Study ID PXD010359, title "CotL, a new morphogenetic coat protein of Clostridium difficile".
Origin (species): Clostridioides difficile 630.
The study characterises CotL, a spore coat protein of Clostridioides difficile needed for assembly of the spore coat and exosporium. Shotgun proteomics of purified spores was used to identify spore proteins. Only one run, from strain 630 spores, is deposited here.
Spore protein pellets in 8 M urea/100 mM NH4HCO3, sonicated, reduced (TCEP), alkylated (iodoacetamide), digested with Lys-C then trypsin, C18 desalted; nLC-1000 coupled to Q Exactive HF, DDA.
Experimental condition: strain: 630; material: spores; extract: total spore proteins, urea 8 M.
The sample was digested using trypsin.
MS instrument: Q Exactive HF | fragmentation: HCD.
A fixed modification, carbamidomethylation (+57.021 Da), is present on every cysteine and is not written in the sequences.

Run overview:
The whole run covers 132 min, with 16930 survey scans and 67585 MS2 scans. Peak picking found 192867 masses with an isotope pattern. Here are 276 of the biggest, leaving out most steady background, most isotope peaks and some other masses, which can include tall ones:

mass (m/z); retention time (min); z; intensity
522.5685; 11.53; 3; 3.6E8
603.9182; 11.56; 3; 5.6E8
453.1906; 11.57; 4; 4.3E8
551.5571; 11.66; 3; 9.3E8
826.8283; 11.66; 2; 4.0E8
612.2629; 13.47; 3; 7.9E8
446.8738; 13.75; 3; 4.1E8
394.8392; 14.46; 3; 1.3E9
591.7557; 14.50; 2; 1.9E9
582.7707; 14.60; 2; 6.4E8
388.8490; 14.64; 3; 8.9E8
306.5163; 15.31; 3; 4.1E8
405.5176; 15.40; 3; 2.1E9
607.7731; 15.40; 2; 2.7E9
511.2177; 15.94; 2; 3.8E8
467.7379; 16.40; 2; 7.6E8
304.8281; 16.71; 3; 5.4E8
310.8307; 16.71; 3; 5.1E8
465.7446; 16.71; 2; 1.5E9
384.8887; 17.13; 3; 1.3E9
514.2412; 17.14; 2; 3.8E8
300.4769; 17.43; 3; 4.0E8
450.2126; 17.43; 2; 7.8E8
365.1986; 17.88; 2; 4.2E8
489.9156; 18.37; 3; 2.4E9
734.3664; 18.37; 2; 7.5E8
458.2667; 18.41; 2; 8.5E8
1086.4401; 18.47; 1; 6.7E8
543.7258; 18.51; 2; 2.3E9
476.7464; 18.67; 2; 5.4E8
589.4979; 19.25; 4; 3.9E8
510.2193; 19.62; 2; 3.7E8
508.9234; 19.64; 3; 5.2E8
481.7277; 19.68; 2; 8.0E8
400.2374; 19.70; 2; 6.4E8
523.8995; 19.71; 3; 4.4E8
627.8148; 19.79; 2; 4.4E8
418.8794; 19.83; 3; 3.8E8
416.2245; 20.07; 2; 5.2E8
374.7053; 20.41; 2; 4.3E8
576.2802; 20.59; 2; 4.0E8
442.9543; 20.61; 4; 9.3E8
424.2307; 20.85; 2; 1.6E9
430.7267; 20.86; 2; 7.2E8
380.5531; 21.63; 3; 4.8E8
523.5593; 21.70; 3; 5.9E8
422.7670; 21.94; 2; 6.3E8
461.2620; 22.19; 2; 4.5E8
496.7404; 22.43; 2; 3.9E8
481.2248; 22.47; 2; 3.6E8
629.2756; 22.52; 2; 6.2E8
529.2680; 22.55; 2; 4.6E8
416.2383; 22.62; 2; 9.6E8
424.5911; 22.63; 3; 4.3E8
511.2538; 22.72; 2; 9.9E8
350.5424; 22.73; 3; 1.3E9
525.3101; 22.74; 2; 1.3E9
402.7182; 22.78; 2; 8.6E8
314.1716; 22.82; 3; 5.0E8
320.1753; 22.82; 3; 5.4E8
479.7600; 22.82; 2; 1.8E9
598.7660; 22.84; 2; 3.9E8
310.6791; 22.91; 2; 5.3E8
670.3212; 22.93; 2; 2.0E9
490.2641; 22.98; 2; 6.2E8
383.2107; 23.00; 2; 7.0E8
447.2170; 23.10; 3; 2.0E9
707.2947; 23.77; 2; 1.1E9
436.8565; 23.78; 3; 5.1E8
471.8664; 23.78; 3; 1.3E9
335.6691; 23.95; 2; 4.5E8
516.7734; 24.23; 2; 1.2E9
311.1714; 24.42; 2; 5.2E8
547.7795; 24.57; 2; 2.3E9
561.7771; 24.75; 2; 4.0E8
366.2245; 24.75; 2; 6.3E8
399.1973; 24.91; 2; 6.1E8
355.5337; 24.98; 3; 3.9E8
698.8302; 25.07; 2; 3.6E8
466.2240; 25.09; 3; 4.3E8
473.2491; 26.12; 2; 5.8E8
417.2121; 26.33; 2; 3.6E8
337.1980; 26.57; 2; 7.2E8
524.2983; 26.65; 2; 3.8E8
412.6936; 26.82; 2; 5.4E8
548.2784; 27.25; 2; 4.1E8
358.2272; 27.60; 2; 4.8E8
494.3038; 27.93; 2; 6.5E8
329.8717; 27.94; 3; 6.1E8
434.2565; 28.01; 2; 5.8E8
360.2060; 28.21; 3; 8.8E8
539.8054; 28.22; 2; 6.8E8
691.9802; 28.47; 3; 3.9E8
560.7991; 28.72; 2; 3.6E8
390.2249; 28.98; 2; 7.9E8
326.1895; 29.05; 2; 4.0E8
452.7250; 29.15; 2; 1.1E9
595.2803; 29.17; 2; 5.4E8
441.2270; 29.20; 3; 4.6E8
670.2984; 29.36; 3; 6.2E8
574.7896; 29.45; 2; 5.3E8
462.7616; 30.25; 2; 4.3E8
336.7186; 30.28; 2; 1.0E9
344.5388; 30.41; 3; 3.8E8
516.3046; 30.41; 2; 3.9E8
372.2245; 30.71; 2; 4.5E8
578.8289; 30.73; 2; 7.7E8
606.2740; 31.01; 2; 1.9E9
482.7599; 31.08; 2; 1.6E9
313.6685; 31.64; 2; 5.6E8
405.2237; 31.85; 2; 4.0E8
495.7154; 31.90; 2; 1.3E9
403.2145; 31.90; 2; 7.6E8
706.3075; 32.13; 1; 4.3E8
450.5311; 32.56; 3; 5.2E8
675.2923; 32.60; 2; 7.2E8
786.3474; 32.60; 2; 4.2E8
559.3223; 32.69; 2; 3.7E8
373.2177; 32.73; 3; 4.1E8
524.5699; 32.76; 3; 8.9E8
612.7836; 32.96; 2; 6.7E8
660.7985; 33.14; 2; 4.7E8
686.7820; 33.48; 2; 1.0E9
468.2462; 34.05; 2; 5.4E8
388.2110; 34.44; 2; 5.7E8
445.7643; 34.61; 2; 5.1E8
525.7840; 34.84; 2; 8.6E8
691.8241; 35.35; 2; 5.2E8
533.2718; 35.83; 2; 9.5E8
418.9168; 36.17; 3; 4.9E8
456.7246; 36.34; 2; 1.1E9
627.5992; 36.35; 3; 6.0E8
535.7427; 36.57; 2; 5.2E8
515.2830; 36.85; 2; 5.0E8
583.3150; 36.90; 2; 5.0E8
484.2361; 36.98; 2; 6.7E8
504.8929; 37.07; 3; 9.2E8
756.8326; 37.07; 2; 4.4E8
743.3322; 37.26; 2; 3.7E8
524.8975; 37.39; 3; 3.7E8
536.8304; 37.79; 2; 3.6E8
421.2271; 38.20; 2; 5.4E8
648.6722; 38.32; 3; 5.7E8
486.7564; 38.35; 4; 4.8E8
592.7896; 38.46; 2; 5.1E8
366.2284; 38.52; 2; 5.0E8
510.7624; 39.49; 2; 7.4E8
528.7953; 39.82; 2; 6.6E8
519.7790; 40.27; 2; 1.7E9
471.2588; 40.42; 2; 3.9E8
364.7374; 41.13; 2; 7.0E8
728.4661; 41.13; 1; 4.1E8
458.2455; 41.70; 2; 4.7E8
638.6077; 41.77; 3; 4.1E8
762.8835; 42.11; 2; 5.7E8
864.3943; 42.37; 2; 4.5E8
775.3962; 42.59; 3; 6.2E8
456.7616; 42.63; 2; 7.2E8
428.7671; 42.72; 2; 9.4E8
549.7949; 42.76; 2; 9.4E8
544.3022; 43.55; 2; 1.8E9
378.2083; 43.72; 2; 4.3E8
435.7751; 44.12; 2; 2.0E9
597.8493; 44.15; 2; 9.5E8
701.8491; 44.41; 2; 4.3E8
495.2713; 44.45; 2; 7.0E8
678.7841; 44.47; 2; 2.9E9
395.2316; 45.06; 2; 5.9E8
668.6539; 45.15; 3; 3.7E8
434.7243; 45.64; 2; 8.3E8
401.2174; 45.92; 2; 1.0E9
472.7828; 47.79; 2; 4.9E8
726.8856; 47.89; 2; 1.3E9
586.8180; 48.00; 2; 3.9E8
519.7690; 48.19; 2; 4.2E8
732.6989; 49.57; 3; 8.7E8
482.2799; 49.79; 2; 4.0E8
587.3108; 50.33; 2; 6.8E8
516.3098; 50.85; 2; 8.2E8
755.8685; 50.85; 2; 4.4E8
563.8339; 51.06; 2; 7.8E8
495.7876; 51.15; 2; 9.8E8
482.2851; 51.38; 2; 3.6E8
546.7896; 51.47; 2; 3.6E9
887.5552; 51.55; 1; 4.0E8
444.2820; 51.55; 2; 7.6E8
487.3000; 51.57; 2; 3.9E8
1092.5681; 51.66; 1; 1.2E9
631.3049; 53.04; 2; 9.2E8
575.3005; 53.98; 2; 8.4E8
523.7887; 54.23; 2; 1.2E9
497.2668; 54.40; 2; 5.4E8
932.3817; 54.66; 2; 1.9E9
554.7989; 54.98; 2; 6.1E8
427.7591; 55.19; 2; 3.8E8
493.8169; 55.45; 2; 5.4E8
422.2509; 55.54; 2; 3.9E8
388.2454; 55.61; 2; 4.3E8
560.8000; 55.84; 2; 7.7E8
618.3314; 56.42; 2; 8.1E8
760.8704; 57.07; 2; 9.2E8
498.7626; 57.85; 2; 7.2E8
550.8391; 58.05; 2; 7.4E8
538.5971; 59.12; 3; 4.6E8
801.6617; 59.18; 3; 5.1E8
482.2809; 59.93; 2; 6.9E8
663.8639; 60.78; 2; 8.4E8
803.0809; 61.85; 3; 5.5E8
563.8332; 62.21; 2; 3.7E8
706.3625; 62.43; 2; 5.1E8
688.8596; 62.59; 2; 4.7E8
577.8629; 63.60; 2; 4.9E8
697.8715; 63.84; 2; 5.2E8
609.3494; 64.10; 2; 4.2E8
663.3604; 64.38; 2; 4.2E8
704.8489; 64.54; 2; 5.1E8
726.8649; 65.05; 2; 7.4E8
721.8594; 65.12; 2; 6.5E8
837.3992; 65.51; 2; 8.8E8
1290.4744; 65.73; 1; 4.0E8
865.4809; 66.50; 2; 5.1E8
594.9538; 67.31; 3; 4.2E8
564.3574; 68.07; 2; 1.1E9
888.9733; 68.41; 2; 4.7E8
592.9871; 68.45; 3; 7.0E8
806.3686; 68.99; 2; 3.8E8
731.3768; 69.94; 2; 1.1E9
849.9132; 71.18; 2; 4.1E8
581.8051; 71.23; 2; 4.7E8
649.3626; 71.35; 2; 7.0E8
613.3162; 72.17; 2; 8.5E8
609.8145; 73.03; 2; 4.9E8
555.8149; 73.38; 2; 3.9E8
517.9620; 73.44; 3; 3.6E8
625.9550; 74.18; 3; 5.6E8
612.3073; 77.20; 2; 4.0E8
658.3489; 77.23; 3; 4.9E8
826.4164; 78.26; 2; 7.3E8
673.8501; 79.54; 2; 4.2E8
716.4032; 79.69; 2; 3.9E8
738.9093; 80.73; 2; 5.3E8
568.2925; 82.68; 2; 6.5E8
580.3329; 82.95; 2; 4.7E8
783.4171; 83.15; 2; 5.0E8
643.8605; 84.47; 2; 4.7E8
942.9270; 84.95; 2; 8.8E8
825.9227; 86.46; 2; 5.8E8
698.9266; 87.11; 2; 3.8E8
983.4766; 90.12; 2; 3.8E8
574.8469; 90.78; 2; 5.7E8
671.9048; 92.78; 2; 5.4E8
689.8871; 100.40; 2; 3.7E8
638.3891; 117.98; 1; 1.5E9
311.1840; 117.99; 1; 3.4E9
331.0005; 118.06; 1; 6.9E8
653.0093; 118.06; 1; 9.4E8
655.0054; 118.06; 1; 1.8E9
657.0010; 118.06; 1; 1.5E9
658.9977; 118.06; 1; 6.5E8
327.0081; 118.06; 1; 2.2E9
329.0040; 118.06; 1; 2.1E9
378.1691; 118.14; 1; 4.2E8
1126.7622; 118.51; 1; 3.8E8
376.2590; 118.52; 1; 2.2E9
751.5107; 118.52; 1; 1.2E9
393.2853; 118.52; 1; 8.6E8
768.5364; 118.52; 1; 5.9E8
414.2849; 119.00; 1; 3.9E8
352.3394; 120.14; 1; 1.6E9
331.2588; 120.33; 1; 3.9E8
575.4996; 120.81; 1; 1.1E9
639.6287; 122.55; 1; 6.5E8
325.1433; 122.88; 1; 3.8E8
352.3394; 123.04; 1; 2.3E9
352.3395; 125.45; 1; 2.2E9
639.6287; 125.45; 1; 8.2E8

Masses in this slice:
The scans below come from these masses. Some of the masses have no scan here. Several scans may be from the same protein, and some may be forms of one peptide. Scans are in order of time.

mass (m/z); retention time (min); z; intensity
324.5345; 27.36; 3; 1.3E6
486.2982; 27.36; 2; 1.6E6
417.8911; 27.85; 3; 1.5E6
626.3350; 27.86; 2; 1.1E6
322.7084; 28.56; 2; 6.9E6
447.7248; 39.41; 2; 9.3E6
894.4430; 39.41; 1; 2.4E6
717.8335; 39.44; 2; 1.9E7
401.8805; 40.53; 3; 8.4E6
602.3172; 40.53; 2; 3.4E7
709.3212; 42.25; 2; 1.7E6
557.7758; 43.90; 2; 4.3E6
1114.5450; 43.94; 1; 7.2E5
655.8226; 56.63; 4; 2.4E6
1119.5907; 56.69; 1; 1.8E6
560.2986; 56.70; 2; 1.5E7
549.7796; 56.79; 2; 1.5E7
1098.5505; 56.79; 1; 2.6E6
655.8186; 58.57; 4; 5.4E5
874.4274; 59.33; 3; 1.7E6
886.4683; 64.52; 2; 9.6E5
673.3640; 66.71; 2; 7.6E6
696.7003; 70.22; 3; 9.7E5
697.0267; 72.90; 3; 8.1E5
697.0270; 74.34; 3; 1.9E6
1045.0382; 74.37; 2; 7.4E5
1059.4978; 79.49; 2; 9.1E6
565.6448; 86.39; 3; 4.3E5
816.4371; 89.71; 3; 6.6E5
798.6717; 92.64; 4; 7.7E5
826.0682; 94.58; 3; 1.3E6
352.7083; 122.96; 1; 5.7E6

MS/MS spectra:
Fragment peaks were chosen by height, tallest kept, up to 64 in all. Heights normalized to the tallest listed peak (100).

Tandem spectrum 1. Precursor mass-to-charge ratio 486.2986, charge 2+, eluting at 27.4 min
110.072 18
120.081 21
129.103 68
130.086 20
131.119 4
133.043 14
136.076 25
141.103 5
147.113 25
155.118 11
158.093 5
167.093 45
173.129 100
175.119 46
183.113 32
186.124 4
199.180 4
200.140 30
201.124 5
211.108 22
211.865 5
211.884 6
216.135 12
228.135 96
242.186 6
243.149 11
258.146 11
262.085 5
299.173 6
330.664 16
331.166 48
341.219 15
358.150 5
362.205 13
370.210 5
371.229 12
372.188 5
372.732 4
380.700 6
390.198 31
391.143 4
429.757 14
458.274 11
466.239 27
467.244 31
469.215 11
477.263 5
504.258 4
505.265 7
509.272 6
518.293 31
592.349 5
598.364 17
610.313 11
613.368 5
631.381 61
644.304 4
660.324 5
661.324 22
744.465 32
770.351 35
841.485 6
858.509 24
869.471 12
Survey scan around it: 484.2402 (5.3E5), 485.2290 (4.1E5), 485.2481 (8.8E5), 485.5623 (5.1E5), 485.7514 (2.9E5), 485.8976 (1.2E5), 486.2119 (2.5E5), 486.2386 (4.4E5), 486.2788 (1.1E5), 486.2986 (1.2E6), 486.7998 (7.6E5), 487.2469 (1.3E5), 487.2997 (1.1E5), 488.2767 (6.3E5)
Call: LNILKNEK, high
Fragment annotation: 147.11 is y1 +K, 390.20 is y3 +NE, 518.29 is y4 +K, 631.38 is y5 +L, 744.47 is y6 +I, 372.73 is y6++, 858.51 is y7 +N, 429.76 is y7++, 228.14 is b2 +LN, 341.22 is b3 +I, 129.10 is y1-H2O, 130.09 is y1-NH3, 258.15 is y2-H2O, 372.19 is y3-H2O, 613.37 is y5-H2O, 841.49 is y7-NH3, 211.11 is b2-NH3, 200.14 is a2

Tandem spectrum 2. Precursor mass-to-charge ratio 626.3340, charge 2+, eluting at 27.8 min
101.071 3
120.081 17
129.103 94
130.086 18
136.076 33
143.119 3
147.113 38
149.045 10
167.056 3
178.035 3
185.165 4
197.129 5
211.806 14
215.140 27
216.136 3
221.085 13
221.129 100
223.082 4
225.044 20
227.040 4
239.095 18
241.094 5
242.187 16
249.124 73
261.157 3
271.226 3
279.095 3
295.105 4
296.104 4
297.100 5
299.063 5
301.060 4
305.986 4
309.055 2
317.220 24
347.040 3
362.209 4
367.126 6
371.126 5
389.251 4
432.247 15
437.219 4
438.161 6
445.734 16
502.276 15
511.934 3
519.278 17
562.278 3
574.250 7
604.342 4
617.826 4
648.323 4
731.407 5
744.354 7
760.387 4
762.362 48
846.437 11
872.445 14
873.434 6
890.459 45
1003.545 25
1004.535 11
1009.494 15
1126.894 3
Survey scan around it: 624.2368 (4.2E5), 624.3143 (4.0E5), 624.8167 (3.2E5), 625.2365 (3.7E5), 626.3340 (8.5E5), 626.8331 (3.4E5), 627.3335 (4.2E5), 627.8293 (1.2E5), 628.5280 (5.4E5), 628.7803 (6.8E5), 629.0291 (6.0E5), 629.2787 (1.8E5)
Call: TFIKNESN[Deamidated]GIK, very high
Fragment annotation: 147.11 is y1 +K, 317.22 is y3 +GI, 432.25 is y4 +N[Deamidated], 519.28 is y5 +S, 648.32 is y6 +E, 762.36 is y7 +N, 890.46 is y8 +K, 445.73 is y8++, 1003.55 is y9 +I, 502.28 is y9++, 249.12 is b2 +TF, 362.21 is b3 +I, 604.34 is b5 +KN, 129.10 is y1-H2O, 130.09 is y1-NH3, 242.19 is y2-H2O, 744.35 is y7-H2O, 872.45 is y8-H2O, 873.43 is y8-NH3, 437.22 is y8-NH3++, 221.13 is a2, 617.83 is parent-NH3++, 120.08 is F immonium

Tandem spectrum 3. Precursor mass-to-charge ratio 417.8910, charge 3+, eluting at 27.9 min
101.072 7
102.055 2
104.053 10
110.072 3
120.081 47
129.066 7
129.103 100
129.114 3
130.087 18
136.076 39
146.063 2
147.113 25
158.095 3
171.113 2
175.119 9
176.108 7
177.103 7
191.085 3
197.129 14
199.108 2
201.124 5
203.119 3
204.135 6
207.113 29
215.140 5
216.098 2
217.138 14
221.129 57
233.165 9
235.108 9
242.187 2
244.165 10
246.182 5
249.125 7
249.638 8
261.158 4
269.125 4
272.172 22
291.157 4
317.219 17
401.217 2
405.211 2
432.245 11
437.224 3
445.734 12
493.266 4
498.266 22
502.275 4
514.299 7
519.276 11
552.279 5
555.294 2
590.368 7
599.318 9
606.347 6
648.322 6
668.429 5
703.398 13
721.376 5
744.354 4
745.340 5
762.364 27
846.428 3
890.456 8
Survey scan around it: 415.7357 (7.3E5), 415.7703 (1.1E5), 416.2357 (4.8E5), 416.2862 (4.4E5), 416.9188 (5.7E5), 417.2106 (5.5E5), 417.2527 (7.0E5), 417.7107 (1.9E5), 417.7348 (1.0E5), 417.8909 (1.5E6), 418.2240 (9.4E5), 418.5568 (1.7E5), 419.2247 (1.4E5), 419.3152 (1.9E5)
Same neutral mass as scan 2, in a different charge state and at about the same time. Recurring here: that scan's y3, y4, y5, y6, y7, y8, y8++ and y9++.
Call: TFIKNESN[Deamidated]GIK, very high
Fragment annotation: 147.11 is y1 +K, 317.22 is y3 +GI, 432.25 is y4 +N[Deamidated], 519.28 is y5 +S, 648.32 is y6 +E, 762.36 is y7 +N, 890.46 is y8 +K, 445.73 is y8++, 502.28 is y9++ +I, 249.13 is b2 +TF, 129.10 is y1-H2O, 130.09 is y1-NH3, 242.19 is y2-H2O, 744.35 is y7-H2O, 745.34 is y7-NH3, 437.22 is y8-NH3++, 493.27 is y9-H2O++, 221.13 is a2, 102.06 is E immonium, 120.08 is F immonium

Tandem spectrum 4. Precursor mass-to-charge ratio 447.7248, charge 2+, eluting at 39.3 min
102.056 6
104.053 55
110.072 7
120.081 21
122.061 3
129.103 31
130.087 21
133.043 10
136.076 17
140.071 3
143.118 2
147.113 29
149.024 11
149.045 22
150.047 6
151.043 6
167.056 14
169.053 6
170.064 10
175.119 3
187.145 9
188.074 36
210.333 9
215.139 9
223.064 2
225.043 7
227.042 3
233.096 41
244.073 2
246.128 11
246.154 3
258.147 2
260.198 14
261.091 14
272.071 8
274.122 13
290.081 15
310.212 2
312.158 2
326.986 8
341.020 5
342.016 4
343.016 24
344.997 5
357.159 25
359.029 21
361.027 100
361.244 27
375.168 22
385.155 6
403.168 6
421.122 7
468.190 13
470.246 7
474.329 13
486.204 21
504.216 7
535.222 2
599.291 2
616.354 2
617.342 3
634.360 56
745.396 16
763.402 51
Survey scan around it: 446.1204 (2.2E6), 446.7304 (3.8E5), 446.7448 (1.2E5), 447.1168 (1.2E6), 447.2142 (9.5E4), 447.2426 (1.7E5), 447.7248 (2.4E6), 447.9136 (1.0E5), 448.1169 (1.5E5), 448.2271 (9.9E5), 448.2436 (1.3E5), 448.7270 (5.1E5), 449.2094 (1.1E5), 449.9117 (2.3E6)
Call: MECLTIK, very high
Fragment annotation: 147.11 is y1 +K, 260.20 is y2 +I, 361.24 is y3 +T, 474.33 is y4 +L, 634.36 is y5 +C, 763.40 is y6 +E, 261.09 is b2 +ME, 421.12 is b3 +C, 129.10 is y1-H2O, 130.09 is y1-NH3, 616.35 is y5-H2O, 745.40 is y6-H2O, 233.10 is a2, 357.16 is internal-CLT-H2O, 375.17 is internal-CLT, 385.16 is internal-ECL-H2O, 403.17 is internal-ECL, 504.22 is internal-ECLT, 102.06 is E immonium, 104.05 is M immonium, 133.04 is C(cam) immonium

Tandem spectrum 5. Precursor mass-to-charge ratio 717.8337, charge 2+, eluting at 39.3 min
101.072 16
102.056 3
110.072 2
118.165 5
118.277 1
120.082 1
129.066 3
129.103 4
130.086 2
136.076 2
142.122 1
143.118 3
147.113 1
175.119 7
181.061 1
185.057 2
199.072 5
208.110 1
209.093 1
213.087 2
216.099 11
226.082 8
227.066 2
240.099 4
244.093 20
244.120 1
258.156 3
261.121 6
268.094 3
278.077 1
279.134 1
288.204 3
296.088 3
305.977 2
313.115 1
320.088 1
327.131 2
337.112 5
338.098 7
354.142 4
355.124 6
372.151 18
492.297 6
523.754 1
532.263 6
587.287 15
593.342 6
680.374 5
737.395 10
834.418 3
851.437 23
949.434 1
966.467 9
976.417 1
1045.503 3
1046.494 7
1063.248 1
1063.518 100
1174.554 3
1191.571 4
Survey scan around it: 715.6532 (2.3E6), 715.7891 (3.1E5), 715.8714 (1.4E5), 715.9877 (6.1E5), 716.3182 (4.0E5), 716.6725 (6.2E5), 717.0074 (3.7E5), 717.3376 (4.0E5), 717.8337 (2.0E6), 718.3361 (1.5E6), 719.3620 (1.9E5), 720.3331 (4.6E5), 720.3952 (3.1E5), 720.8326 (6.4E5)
Call: NEQPDNGSTGFLR, very high
Fragment annotation: 175.12 is y1 +R, 288.20 is y2 +L, 492.30 is y4 +GF, 593.34 is y5 +T, 680.37 is y6 +S, 737.40 is y7 +G, 851.44 is y8 +N, 966.47 is y9 +D, 1063.52 is y10 +P, 532.26 is y10++, 1191.57 is y11 +Q, 244.09 is b2 +NE, 372.15 is b3 +Q, 834.42 is y8-NH3, 949.43 is y9-NH3, 1045.50 is y10-H2O, 1046.49 is y10-NH3, 523.75 is y10-NH3++, 1174.55 is y11-NH3, 587.29 is y11-H2O++, 226.08 is b2-H2O, 227.07 is b2-NH3, 354.14 is b3-H2O, 355.12 is b3-NH3, 216.10 is a2, 213.09 is internal-PD, 327.13 is internal-PDN, 101.07 is Q immonium, 102.06 is E immonium, 120.08 is F immonium

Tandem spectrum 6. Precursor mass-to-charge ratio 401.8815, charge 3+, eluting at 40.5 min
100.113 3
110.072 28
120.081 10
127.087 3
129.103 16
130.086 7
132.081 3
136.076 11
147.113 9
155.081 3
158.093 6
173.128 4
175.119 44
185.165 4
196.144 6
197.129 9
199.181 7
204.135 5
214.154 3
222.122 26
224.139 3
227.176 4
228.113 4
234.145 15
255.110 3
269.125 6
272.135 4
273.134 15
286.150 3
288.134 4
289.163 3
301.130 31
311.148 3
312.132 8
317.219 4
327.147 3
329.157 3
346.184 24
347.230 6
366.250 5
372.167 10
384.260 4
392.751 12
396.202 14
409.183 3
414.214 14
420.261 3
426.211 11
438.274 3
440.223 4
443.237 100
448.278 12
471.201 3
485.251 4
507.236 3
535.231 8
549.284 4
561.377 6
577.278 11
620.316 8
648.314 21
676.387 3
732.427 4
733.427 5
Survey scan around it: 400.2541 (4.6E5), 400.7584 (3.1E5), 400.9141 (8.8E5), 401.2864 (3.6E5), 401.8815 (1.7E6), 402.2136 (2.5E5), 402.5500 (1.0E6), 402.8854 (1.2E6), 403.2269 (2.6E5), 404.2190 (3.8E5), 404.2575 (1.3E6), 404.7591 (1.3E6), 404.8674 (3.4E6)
Call: HYIYAIPGNR, very high
Fragment annotation: 175.12 is y1 +R, 289.16 is y2 +N, 346.18 is y3 +G, 443.24 is y4 +P, 222.12 is y4++, 301.13 is b2 +HY, 414.21 is b3 +I, 577.28 is b4 +Y, 648.31 is b5 +A, 158.09 is y1-NH3, 272.14 is y2-NH3, 329.16 is y3-NH3, 426.21 is y4-NH3, 273.13 is a2, 549.28 is a4, 620.32 is a5, 396.20 is parent-NH3+++, 127.09 is internal-PG-CO, 155.08 is internal-PG, 269.13 is internal-PGN, 110.07 is H immonium, 136.08 is Y immonium

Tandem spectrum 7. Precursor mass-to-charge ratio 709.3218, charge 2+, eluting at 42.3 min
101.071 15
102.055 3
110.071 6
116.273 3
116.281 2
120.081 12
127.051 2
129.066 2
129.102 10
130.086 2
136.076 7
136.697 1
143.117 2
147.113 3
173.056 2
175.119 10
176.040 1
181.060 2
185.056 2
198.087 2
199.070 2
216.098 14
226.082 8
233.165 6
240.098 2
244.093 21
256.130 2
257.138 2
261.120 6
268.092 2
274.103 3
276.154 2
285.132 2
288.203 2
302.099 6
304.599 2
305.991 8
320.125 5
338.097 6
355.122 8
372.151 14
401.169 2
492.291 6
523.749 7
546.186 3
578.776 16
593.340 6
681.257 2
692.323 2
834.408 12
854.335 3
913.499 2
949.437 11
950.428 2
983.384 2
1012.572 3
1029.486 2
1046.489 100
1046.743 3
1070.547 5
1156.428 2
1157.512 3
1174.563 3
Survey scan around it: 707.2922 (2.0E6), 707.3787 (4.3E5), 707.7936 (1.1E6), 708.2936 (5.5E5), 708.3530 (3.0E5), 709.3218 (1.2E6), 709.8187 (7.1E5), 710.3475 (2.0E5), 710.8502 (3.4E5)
Compared with scan 5, the neutral mass is about 17.02 Da lighter. Shared peaks include that scan's b2, b3, y1, y2, y4 and y5. Shifted by that mass, divided by the ion's charge: scan 5's y8 to 834.41, y9 to 949.44, y10 to 1046.49, y10++ to 523.75.
Call: NEQPDN[Ammonia-loss]GSTGFLR, moderate
Fragment annotation: 175.12 is y1 +R, 288.20 is y2 +L, 492.29 is y4 +GF, 593.34 is y5 +T, 834.41 is y8 +N[Ammonia-loss]GS, 949.44 is y9 +D, 1046.49 is y10 +P, 523.75 is y10++, 244.09 is b2 +NE, 372.15 is b3 +Q, 1157.51 is y11-NH3, 578.78 is y11-H2O++, 226.08 is b2-H2O, 355.12 is b3-NH3, 216.10 is a2, 101.07 is Q immonium, 102.06 is E immonium, 120.08 is F immonium

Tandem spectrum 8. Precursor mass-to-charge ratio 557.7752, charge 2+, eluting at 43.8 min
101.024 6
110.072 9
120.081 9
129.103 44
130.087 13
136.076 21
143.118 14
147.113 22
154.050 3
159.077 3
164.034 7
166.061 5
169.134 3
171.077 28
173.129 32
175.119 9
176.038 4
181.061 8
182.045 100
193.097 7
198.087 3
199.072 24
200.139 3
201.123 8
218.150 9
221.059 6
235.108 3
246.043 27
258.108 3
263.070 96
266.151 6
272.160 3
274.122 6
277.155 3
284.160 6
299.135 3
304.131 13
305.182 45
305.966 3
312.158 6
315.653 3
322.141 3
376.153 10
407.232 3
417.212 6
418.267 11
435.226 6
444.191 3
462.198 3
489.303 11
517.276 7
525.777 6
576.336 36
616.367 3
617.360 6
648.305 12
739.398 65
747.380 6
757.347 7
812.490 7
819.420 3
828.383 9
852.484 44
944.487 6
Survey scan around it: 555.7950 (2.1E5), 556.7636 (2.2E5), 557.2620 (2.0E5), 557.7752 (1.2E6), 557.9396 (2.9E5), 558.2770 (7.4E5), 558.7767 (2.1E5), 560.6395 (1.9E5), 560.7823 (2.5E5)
Call: DM[Oxidation]IYSAISAK, very high
Fragment annotation: 147.11 is y1 +K, 218.15 is y2 +A, 305.18 is y3 +S, 418.27 is y4 +I, 489.30 is y5 +A, 576.34 is y6 +S, 739.40 is y7 +Y, 852.48 is y8 +I, 263.07 is b2 +DM[Oxidation], 376.15 is b3 +I, 129.10 is y1-H2O, 130.09 is y1-NH3, 200.14 is y2-H2O, 201.12 is y2-NH3, 199.07 is b2-CH4SO, 312.16 is b3-CH4SO, 525.78 is parent-CH4SO++, 159.08 is internal-SA, 272.16 is internal-SAI, 277.16 is internal-IY, 304.13 is internal-YSA-H2O, 322.14 is internal-YSA, 435.23 is internal-IYSA, 136.08 is Y immonium

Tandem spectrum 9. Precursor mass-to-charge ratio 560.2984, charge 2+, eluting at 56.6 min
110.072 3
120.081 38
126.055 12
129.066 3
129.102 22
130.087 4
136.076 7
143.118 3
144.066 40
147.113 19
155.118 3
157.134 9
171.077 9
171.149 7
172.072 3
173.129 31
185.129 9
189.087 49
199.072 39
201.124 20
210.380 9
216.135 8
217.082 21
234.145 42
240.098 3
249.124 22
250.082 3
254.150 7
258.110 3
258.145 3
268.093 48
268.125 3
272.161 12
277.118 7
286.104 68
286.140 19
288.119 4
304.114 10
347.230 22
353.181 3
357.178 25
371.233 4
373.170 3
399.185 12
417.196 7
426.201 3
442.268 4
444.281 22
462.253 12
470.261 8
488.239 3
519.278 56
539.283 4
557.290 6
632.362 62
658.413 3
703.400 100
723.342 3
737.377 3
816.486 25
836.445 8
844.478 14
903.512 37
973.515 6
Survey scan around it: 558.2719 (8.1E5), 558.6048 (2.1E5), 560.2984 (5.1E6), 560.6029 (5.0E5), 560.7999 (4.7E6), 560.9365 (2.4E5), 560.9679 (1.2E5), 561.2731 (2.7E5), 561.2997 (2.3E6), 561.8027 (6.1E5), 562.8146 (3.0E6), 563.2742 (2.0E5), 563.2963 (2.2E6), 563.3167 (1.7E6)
Call: DTSLALGDISK, very high
Fragment annotation: 147.11 is y1 +K, 234.15 is y2 +S, 347.23 is y3 +I, 462.25 is y4 +D, 519.28 is y5 +G, 632.36 is y6 +L, 703.40 is y7 +A, 816.49 is y8 +L, 903.51 is y9 +S, 217.08 is b2 +DT, 304.11 is b3 +S, 417.20 is b4 +L, 488.24 is b5 +A, 129.10 is y1-H2O, 130.09 is y1-NH3, 216.14 is y2-H2O, 199.07 is b2-H2O, 286.10 is b3-H2O, 399.19 is b4-H2O, 189.09 is a2, 157.13 is internal-LA-CO, 173.13 is internal-SL-CO, 185.13 is internal-LA, 201.12 is internal-SL, 254.15 is internal-SLA-H2O, 272.16 is internal-SLA, 286.14 is internal-LGD, 357.18 is internal-ALGD, 373.17 is internal-GDIS

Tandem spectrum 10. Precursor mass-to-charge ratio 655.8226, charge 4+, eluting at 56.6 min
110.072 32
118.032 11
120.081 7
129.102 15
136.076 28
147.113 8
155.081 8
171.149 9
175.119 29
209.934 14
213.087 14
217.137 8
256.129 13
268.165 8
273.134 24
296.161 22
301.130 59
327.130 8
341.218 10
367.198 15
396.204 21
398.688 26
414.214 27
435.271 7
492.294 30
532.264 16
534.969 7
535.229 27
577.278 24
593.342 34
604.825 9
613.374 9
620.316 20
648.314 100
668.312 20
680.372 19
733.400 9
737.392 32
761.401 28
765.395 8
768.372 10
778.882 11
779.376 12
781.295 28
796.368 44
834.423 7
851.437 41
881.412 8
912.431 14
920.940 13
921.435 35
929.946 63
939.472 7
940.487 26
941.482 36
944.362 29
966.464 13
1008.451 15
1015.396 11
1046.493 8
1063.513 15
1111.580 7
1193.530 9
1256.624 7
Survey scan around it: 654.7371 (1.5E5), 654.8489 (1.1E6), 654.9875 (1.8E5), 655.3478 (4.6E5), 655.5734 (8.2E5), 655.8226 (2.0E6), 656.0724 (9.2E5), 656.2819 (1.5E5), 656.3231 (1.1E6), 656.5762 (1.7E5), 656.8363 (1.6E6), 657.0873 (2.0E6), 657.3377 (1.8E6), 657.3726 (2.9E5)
Call: HYIYAIPGNRNEQPDNGSTGFLR isolated at M+1, very high
Fragment annotation: 175.12 is y1 +R, 435.27 is y3 +FL, 492.29 is y4 +G, 593.34 is y5 +T, 680.37 is y6 +S, 737.39 is y7 +G, 851.44 is y8 +N, 966.46 is y9 +D, 1063.51 is y10 +P, 532.26 is y10++, 881.41 is y16++, 929.95 is y17++ +P, 301.13 is b2 +HY, 414.21 is b3 +I, 577.28 is b4 +Y, 648.31 is b5 +A, 761.40 is b6 +I, 778.88 is b13++, 1046.49 is y10-NH3, 920.94 is y17-H2O++, 921.44 is y17-NH3++, 396.20 is b3-H2O, 273.13 is a2, 620.32 is a5, 733.40 is a6, 155.08 is internal-PG, 213.09 is internal-PD, 268.17 is internal-IPG, 327.13 is internal-PDN, 668.31 is internal-PGNRNE, 110.07 is H immonium, 120.08 is F immonium, 136.08 is Y immonium

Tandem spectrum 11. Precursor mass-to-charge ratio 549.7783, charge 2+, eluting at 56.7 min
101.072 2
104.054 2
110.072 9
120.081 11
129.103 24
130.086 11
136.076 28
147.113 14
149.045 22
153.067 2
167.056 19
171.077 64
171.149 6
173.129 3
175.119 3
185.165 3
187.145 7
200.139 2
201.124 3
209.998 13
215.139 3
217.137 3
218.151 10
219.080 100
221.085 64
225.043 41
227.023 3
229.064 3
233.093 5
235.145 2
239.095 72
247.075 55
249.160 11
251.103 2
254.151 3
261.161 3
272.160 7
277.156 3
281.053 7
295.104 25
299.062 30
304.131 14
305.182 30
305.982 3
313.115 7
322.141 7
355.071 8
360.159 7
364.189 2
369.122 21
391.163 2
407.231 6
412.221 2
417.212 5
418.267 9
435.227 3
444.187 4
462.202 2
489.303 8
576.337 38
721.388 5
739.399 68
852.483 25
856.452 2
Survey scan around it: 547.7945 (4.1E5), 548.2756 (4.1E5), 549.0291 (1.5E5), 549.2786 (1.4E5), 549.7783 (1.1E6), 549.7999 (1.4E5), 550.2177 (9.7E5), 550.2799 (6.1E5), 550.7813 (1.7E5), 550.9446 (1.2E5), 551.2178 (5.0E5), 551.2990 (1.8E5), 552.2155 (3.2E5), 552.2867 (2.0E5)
Compared with scan 8, this peptide measures about 15.99 Da lighter. Recurring here: that scan's y1, y2, y3, y4, y5, y6, y7 and y8. Moved by the same mass: that scan's b2 to 247.08, b3 to 360.16.
Call: DMIYSAISAK, very high
Fragment annotation: 147.11 is y1 +K, 218.15 is y2 +A, 305.18 is y3 +S, 418.27 is y4 +I, 489.30 is y5 +A, 576.34 is y6 +S, 739.40 is y7 +Y, 852.48 is y8 +I, 247.08 is b2 +DM, 360.16 is b3 +I, 129.10 is y1-H2O, 130.09 is y1-NH3, 200.14 is y2-H2O, 201.12 is y2-NH3, 721.39 is y7-H2O, 229.06 is b2-H2O, 219.08 is a2, 233.09 is internal-YS-H2O, 249.16 is internal-IY-CO, 251.10 is internal-YS, 254.15 is internal-SAI-H2O, 272.16 is internal-SAI, 277.16 is internal-IY, 304.13 is internal-YSA-H2O, 322.14 is internal-YSA, 364.19 is internal-IYS, 435.23 is internal-IYSA, 104.05 is M immonium, 136.08 is Y immonium

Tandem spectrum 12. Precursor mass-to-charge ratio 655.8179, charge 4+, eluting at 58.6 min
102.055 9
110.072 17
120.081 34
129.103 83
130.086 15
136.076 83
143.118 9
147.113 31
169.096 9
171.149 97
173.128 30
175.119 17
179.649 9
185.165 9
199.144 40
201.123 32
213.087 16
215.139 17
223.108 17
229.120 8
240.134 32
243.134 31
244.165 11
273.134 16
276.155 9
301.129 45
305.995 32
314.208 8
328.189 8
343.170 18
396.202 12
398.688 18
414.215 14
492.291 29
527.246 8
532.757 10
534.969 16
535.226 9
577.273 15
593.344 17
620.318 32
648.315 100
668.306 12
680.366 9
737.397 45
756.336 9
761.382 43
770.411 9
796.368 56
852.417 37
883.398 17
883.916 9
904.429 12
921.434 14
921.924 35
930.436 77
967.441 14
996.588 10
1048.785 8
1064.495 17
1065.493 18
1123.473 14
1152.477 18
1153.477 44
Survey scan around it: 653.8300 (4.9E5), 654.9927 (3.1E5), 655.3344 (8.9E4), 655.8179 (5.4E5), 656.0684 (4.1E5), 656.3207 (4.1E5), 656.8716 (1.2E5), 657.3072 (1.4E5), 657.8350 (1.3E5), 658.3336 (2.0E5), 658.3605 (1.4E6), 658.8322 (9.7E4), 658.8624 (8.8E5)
Compared with scan 5, the neutral mass is about 1185.59 Da heavier. Recurring here: scan 5's y1, y4, y5, y6 and y7.
Call: HYIYAIPGNRNEQPDN[Deamidated]GSTGFLR, very high
Fragment annotation: 175.12 is y1 +R, 492.29 is y4 +GFL, 593.34 is y5 +T, 680.37 is y6 +S, 737.40 is y7 +G, 852.42 is y8 +N[Deamidated], 967.44 is y9 +D, 1064.50 is y10 +P, 532.76 is y10++, 796.37 is y14++, 930.44 is y17++ +PGN, 301.13 is b2 +HY, 414.22 is b3 +I, 577.27 is b4 +Y, 648.32 is b5 +A, 921.43 is y17-H2O++, 921.92 is y17-NH3++, 396.20 is b3-H2O, 273.13 is a2, 620.32 is a5, 213.09 is internal-PD, 668.31 is internal-PGNRNE, 102.06 is E immonium, 110.07 is H immonium, 120.08 is F immonium, 136.08 is Y immonium, 1065.49 is y10 isotope

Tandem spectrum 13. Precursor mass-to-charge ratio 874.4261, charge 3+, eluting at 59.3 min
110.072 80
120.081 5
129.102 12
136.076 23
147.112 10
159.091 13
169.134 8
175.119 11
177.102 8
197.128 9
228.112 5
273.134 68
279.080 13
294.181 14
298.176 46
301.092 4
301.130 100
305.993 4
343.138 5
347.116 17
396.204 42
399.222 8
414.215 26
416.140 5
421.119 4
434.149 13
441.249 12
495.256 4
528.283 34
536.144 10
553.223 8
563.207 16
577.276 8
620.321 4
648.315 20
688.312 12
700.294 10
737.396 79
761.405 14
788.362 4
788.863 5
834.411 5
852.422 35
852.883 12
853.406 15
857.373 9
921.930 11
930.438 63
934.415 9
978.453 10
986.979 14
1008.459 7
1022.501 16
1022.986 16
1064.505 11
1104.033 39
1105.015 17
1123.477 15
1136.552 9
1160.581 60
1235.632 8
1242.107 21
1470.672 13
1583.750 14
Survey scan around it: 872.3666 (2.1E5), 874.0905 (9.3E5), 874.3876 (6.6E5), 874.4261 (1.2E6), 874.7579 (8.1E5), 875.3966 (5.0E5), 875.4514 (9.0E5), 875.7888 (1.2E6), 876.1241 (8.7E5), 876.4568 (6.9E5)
Call: HYIYAIPGNRNEQPDN[Deamidated]GSTGFLR isolated at M+1, high
Fragment annotation: 175.12 is y1 +R, 737.40 is y7, 852.42 is y8 +N[Deamidated], 1064.51 is y10 +PD, 853.41 is y15++, 930.44 is y17++ +PG, 986.98 is y18++ +I, 1022.50 is y19++ +A, 1104.03 is y20++ +Y, 1160.58 is y21++ +I, 1242.11 is y22++ +Y, 301.13 is b2 +HY, 414.22 is b3 +I, 577.28 is b4 +Y, 648.32 is b5 +A, 761.41 is b6 +I, 834.41 is y8-H2O, 921.93 is y17-NH3++, 396.20 is b3-H2O, 273.13 is a2, 620.32 is a5, 110.07 is H immonium, 120.08 is F immonium, 136.08 is Y immonium

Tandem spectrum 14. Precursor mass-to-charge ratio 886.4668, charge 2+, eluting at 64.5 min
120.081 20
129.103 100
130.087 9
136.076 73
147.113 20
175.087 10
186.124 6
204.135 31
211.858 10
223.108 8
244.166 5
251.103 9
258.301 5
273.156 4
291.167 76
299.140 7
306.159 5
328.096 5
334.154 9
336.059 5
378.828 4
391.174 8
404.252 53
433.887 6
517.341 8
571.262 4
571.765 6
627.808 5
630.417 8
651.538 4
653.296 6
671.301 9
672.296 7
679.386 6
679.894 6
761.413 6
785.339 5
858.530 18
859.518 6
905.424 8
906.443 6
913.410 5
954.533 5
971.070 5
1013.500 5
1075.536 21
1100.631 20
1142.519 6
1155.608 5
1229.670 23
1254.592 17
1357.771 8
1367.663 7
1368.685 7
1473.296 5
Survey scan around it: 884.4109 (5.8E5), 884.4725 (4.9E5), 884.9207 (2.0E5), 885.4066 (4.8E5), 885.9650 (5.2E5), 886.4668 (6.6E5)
Call: no confident match

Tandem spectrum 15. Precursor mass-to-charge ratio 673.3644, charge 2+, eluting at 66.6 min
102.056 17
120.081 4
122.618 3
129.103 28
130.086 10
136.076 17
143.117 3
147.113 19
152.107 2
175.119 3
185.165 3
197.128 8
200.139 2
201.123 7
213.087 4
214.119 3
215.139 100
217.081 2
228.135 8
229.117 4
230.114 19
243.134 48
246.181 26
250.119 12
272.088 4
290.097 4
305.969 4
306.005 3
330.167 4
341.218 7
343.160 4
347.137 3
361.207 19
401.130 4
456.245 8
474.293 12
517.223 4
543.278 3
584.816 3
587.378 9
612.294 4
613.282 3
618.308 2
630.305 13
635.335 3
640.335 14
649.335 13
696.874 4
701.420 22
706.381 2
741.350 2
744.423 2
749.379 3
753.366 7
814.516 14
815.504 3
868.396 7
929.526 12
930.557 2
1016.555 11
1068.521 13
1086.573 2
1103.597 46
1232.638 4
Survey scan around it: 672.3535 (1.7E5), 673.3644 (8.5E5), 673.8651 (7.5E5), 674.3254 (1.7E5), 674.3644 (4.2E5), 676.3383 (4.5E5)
Call: LESSDINLIDVK, very high
Fragment annotation: 147.11 is y1 +K, 246.18 is y2 +V, 361.21 is y3 +D, 474.29 is y4 +I, 587.38 is y5 +L, 701.42 is y6 +N, 929.53 is y8 +DI, 1016.56 is y9 +S, 1103.60 is y10 +S, 1232.64 is y11 +E, 243.13 is b2 +LE, 330.17 is b3 +S, 129.10 is y1-H2O, 130.09 is y1-NH3, 1086.57 is y10-NH3, 215.14 is a2, 200.14 is internal-IN-CO, 201.12 is internal-DI-CO, 217.08 is internal-ES, 228.14 is internal-IN, 229.12 is internal-DI, 272.09 is internal-SSD-H2O, 290.10 is internal-SSD, 341.22 is internal-INL, 343.16 is internal-DIN, 456.25 is internal-DINL, 102.06 is E immonium

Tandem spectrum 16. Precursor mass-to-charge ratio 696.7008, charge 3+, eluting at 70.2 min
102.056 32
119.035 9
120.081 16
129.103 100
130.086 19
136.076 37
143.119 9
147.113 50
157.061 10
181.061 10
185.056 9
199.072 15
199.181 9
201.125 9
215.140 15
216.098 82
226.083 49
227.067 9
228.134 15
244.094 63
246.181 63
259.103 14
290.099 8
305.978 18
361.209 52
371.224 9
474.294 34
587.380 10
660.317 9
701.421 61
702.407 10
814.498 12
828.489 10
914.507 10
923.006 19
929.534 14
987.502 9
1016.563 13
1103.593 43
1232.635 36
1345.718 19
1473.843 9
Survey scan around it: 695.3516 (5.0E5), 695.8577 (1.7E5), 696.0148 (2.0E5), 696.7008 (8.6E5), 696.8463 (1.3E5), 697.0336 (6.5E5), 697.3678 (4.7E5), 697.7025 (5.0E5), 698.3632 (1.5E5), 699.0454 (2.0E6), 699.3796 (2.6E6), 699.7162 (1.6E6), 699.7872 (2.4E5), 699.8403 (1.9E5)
Against scan 15, this peptide measures about 742.37 Da heavier. The peaks in common include scan 15's y3, y4, y5, y6, y8, y9, y10 and y11.
Call: NESNGIKLESSDINLIDVK, very high
Fragment annotation: 147.11 is y1 +K, 246.18 is y2 +V, 361.21 is y3 +D, 474.29 is y4 +I, 587.38 is y5 +L, 701.42 is y6 +N, 814.50 is y7 +I, 929.53 is y8 +D, 1016.56 is y9 +S, 1103.59 is y10 +S, 1232.64 is y11 +E, 1345.72 is y12 +L, 1473.84 is y13 +K, 923.01 is y17++, 244.09 is b2 +NE, 129.10 is y1-H2O, 130.09 is y1-NH3, 226.08 is b2-H2O, 227.07 is b2-NH3, 216.10 is a2, 228.13 is internal-IN, 259.10 is internal-SNG, 290.10 is internal-SSD, 102.06 is E immonium

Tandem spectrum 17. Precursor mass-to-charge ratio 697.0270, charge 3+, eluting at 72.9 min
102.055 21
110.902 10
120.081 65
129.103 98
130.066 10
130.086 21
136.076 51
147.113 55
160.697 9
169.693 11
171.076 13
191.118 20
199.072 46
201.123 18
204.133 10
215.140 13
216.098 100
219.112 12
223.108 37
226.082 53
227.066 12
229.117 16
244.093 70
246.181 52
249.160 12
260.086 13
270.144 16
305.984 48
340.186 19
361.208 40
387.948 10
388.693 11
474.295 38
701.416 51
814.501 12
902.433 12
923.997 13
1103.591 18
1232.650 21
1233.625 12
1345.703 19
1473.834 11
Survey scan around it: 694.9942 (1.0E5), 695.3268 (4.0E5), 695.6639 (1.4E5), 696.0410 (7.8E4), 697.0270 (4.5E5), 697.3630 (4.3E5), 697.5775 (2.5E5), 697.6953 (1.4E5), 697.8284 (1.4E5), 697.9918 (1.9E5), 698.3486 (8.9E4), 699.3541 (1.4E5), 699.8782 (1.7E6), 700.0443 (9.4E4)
Relative to scan 16, the neutral mass is about 0.98 Da heavier. The peaks in common include that scan's y3, y4, y6, y7, y10, y11, y12 and y13.
Call: NESN[Deamidated]GIKLESSDINLIDVK, high
Fragment annotation: 147.11 is y1 +K, 246.18 is y2 +V, 361.21 is y3 +D, 474.30 is y4 +I, 701.42 is y6 +NL, 814.50 is y7 +I, 1103.59 is y10 +SSD, 1232.65 is y11 +E, 1345.70 is y12 +L, 1473.83 is y13 +K, 244.09 is b2 +NE, 129.10 is y1-H2O, 130.09 is y1-NH3, 226.08 is b2-H2O, 227.07 is b2-NH3, 216.10 is a2, 201.12 is internal-DI-CO, 229.12 is internal-DI, 260.09 is internal-SN[Deamidated]G, 102.06 is E immonium

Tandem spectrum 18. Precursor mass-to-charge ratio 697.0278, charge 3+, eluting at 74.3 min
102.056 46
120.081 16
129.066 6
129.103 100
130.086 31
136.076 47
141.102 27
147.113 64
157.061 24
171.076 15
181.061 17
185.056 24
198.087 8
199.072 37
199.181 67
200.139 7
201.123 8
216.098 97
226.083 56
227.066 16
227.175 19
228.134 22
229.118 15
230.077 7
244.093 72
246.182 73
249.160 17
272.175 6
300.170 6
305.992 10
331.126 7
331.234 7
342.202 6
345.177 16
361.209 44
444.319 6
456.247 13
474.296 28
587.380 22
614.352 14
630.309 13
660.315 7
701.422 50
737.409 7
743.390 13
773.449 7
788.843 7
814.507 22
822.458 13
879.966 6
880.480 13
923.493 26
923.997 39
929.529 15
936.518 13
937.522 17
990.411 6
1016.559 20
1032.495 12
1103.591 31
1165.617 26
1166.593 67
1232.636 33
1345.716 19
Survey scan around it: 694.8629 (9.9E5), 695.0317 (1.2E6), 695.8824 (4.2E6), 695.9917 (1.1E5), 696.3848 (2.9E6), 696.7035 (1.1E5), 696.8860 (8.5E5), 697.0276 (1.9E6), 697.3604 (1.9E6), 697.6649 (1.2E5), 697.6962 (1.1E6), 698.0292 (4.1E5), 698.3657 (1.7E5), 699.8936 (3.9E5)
The same precursor as scan 17. The peaks in common include that scan's y2, y3, y4, y6, y7, y10, y11 and y12.
Call: NESN[Deamidated]GIKLESSDINLIDVK, very high
Fragment annotation: 147.11 is y1 +K, 246.18 is y2 +V, 361.21 is y3 +D, 474.30 is y4 +I, 587.38 is y5 +L, 701.42 is y6 +N, 814.51 is y7 +I, 929.53 is y8 +D, 1016.56 is y9 +S, 1103.59 is y10 +S, 1232.64 is y11 +E, 1345.72 is y12 +L, 737.41 is y13++ +K, 822.46 is y15++ +GI, 879.97 is y16++ +N[Deamidated], 923.49 is y17++ +S, 244.09 is b2 +NE, 331.13 is b3 +S, 129.10 is y1-H2O, 130.09 is y1-NH3, 342.20 is y6-H2O++, 226.08 is b2-H2O, 227.07 is b2-NH3, 216.10 is a2, 199.18 is internal-LI-CO, 200.14 is internal-IN-CO, 201.12 is internal-DI-CO, 227.18 is internal-LI, 228.13 is internal-IN, 229.12 is internal-DI, 456.25 is internal-DINL, 102.06 is E immonium, 924.00 is y17++ isotope

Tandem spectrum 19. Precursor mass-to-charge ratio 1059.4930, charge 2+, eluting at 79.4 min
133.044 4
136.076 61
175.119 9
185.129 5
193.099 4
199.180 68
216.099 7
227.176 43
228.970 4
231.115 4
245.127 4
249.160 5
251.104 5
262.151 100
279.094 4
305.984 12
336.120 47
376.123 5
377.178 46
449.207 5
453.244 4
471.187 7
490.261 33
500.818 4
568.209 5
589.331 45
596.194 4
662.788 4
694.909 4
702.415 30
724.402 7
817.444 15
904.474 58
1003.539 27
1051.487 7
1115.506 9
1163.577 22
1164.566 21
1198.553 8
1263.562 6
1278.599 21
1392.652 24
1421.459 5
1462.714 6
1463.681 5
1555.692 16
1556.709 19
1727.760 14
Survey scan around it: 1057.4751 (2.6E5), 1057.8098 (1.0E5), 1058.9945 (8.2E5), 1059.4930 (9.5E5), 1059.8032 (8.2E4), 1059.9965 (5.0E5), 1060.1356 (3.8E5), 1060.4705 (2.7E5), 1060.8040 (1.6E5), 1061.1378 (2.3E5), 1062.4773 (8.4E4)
Call: LIYGDYNDCVSDIVIDSR isolated at M+1, very high
Fragment annotation: 175.12 is y1 +R, 262.15 is y2 +S, 377.18 is y3 +D, 490.26 is y4 +I, 589.33 is y5 +V, 702.42 is y6 +I, 817.44 is y7 +D, 904.47 is y8 +S, 1003.54 is y9 +V, 1163.58 is y10 +C, 1278.60 is y11 +D, 1392.65 is y12 +N, 1727.76 is y15 +GDY, 227.18 is b2 +LI, 245.13 is y2-NH3, 199.18 is a2, 336.12 is internal-YGD, 133.04 is C(cam) immonium, 136.08 is Y immonium

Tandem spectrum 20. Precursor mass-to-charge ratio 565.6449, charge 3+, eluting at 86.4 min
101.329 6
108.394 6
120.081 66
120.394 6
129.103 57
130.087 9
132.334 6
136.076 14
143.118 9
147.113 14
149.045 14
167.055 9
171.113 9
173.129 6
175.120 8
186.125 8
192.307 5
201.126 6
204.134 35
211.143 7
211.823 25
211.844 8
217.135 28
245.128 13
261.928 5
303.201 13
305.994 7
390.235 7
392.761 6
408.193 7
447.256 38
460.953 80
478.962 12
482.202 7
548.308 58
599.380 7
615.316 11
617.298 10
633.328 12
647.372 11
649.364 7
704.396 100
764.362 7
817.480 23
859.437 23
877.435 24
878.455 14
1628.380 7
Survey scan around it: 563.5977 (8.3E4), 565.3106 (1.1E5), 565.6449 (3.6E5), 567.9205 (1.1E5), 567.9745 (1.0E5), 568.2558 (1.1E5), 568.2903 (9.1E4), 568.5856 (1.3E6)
Call: EKFDIPFIGVTGSVGK isolated at M+1, very high
Fragment annotation: 147.11 is y1 +K, 204.13 is y2 +G, 303.20 is y3 +V, 390.24 is y4 +S, 447.26 is y5 +G, 548.31 is y6 +T, 647.37 is y7 +V, 704.40 is y8 +G, 817.48 is y9 +I, 633.33 is b5, 877.44 is b7 +PF, 129.10 is y1-H2O, 130.09 is y1-NH3, 186.13 is y2-H2O, 615.32 is b5-H2O, 859.44 is b7-H2O, 143.12 is internal-IG-CO, 171.11 is internal-IG, 211.14 is internal-IP, 217.14 is internal-PF-CO, 245.13 is internal-PF, 120.08 is F immonium

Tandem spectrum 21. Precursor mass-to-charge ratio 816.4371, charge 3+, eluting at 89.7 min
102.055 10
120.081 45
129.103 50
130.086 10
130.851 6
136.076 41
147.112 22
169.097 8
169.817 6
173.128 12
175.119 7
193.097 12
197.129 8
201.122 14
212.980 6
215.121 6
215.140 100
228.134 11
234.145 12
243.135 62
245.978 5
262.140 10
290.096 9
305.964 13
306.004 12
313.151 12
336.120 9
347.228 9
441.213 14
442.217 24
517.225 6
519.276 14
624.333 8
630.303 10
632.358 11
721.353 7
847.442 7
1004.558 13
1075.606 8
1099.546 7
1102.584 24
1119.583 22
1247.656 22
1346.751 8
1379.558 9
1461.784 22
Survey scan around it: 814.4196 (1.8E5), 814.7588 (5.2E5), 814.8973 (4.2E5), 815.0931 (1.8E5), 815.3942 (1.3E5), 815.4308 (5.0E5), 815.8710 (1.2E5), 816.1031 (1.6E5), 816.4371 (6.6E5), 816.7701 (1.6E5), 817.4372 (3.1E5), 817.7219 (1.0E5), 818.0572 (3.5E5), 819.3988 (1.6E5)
Call: LESSDINLIDVKDTSLALGDISK isolated at M+1, high
Fragment annotation: 147.11 is y1 +K, 234.15 is y2 +S, 347.23 is y3 +I, 519.28 is y5 +GD, 632.36 is y6 +L, 1004.56 is y10, 1119.58 is y11 +D, 1346.75 is y13 +VK, 1461.78 is y14 +D, 1102.58 is y21++, 243.14 is b2 +LE, 129.10 is y1-H2O, 130.09 is y1-NH3, 215.14 is a2, 173.13 is internal-SL-CO, 201.12 is internal-SL, 228.13 is internal-IN, 290.10 is internal-SSD, 102.06 is E immonium

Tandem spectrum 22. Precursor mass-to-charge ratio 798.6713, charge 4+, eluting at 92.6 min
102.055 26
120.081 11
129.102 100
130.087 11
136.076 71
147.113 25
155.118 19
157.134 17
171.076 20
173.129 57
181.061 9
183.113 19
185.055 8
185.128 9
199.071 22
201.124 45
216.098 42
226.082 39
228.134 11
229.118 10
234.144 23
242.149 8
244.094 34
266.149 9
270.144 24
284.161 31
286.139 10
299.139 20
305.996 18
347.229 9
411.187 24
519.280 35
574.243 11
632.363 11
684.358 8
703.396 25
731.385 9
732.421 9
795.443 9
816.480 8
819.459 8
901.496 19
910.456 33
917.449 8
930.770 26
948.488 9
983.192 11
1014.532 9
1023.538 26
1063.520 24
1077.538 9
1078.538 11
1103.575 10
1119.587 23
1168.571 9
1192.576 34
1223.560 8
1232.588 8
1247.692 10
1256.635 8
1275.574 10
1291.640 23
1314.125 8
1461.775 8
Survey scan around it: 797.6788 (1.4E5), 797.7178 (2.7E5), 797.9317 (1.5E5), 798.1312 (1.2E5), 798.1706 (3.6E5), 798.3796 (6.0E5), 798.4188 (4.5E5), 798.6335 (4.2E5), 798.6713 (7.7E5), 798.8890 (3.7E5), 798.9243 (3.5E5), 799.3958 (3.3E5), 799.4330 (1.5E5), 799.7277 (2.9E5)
Call: NESNGIKLESSDINLIDVKDTSLALGDISK isolated at M+3, low; alternatively NESN[Deamidated]GIKLESSDINLIDVKDTSLALGDISK isolated at M+2, very low
The 1 Da shift has two readings: isotope or deamidation.
Fragment annotation, assuming the first: 147.11 is y1 +K, 234.14 is y2 +S, 347.23 is y3 +I, 519.28 is y5 +GD, 632.36 is y6 +L, 703.40 is y7 +A, 816.48 is y8 +L, 1119.59 is y11 +DTS, 1247.69 is y12 +K, 1461.78 is y14 +DV, 731.39 is y14++, 901.50 is y17++ +NLI, 244.09 is b2 +NE, 129.10 is y1-H2O, 130.09 is y1-NH3, 226.08 is b2-H2O, 216.10 is a2, 242.15 is internal-ALG, 286.14 is internal-LGD, 102.06 is E immonium

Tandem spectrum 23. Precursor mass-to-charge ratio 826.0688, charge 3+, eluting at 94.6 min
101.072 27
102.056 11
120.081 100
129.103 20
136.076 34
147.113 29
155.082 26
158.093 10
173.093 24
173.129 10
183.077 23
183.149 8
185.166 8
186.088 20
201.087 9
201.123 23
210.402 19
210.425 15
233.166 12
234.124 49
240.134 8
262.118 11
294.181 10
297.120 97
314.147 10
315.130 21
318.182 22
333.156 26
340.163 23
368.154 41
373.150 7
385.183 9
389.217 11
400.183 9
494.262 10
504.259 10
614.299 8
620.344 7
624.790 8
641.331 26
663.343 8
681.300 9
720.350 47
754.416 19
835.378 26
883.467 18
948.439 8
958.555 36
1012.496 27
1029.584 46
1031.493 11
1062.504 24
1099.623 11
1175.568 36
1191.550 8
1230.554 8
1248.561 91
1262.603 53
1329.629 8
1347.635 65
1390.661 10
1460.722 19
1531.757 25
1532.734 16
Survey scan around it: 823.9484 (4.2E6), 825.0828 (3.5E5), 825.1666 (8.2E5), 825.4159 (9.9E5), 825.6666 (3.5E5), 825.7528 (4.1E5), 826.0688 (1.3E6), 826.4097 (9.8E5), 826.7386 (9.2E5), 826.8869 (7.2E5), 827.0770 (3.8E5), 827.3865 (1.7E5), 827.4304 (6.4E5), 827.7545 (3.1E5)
Call: EANAQNAFVAIVGENLDGHTFMK, very high
Fragment annotation: 147.11 is y1 +K, 720.35 is y6, 835.38 is y7 +D, 1062.50 is y9 +NL, 1191.55 is y10 +E, 1248.56 is y11 +G, 624.79 is y11++, 1347.64 is y12 +V, 1460.72 is y13 +I, 1531.76 is y14 +A, 201.09 is b2 +EA, 315.13 is b3 +N, 129.10 is y1-H2O, 1230.55 is y11-H2O, 1329.63 is y12-H2O, 183.08 is b2-H2O, 297.12 is b3-H2O, 368.15 is b4-H2O, 681.30 is b7-H2O, 102.06 is a1, 173.09 is a2, 158.09 is internal-AN-CO, 186.09 is internal-AN, 314.15 is internal-NAQ, 318.18 is internal-AFV, 333.16 is internal-NAF, 385.18 is internal-ANAQ, 389.22 is internal-AFVA, 400.18 is internal-VGEN, 101.07 is Q immonium, 120.08 is F immonium

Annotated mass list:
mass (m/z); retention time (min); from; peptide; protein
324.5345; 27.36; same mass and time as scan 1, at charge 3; LNILKNEK; murF
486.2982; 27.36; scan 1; LNILKNEK; murF
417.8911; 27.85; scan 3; TFIKNESN[Deamidated]GIK; murF
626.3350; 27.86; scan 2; TFIKNESN[Deamidated]GIK; murF
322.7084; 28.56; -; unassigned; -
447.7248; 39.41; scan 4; MECLTIK; murF
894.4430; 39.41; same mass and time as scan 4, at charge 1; MECLTIK; murF
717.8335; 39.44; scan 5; NEQPDNGSTGFLR; Transmembrane protein (Q181C2)
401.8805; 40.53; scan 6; HYIYAIPGNR; Transmembrane protein (Q181C2)
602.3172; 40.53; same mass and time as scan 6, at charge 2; HYIYAIPGNR; Transmembrane protein (Q181C2)
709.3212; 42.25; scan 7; NEQPDN[Ammonia-loss]GSTGFLR (uncertain); Transmembrane protein (Q181C2), if the peptide is right
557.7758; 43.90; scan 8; DM[Oxidation]IYSAISAK; murF
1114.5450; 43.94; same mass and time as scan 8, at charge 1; DM[Oxidation]IYSAISAK; murF
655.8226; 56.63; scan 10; HYIYAIPGNRNEQPDNGSTGFLR isolated at M+1; Transmembrane protein (Q181C2)
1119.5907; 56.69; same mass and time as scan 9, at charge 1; DTSLALGDISK; murF
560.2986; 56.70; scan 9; DTSLALGDISK; murF
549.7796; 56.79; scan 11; DMIYSAISAK; murF
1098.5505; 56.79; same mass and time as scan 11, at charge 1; DMIYSAISAK; murF
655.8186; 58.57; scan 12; HYIYAIPGNRNEQPDN[Deamidated]GSTGFLR; Transmembrane protein (Q181C2)
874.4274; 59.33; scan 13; HYIYAIPGNRNEQPDN[Deamidated]GSTGFLR isolated at M+1; Transmembrane protein (Q181C2)
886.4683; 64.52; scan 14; unassigned; -
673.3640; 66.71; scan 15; LESSDINLIDVK; murF
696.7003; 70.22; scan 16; NESNGIKLESSDINLIDVK; murF
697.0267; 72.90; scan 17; NESN[Deamidated]GIKLESSDINLIDVK; murF
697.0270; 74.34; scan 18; NESN[Deamidated]GIKLESSDINLIDVK; murF
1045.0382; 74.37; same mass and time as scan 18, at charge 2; NESN[Deamidated]GIKLESSDINLIDVK; murF
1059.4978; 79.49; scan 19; LIYGDYNDCVSDIVIDSR isolated at M+1; murF
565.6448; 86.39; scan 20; EKFDIPFIGVTGSVGK isolated at M+1; murF
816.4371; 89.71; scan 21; LESSDINLIDVKDTSLALGDISK isolated at M+1; murF
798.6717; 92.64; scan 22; NESNGIKLESSDINLIDVKDTSLALGDISK isolated at M+3 (uncertain); murF
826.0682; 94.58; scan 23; EANAQNAFVAIVGENLDGHTFMK; murF
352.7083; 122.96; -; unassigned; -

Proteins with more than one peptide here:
- Scans 1, 2, 3, 4, 8, 9, 11, 15, 16, 17, 18, 19, 20, 21, 22 and 23: 12 peptides of UDP-N-acetylmuramoyl-tripeptide--D-alanyl-D-alanine ligase (murF, Q182Y9). These scans cover residues 1-7, 17-57, 66-99, 103-118 and 123-140 of its 457 residues.
- Scans 5, 6, 10, 12 and 13: 3 peptides of Transmembrane protein (CD630_35220, Q181C2). These scans cover residues 374-396 of its 423 residues. Scan 7 may belong here too.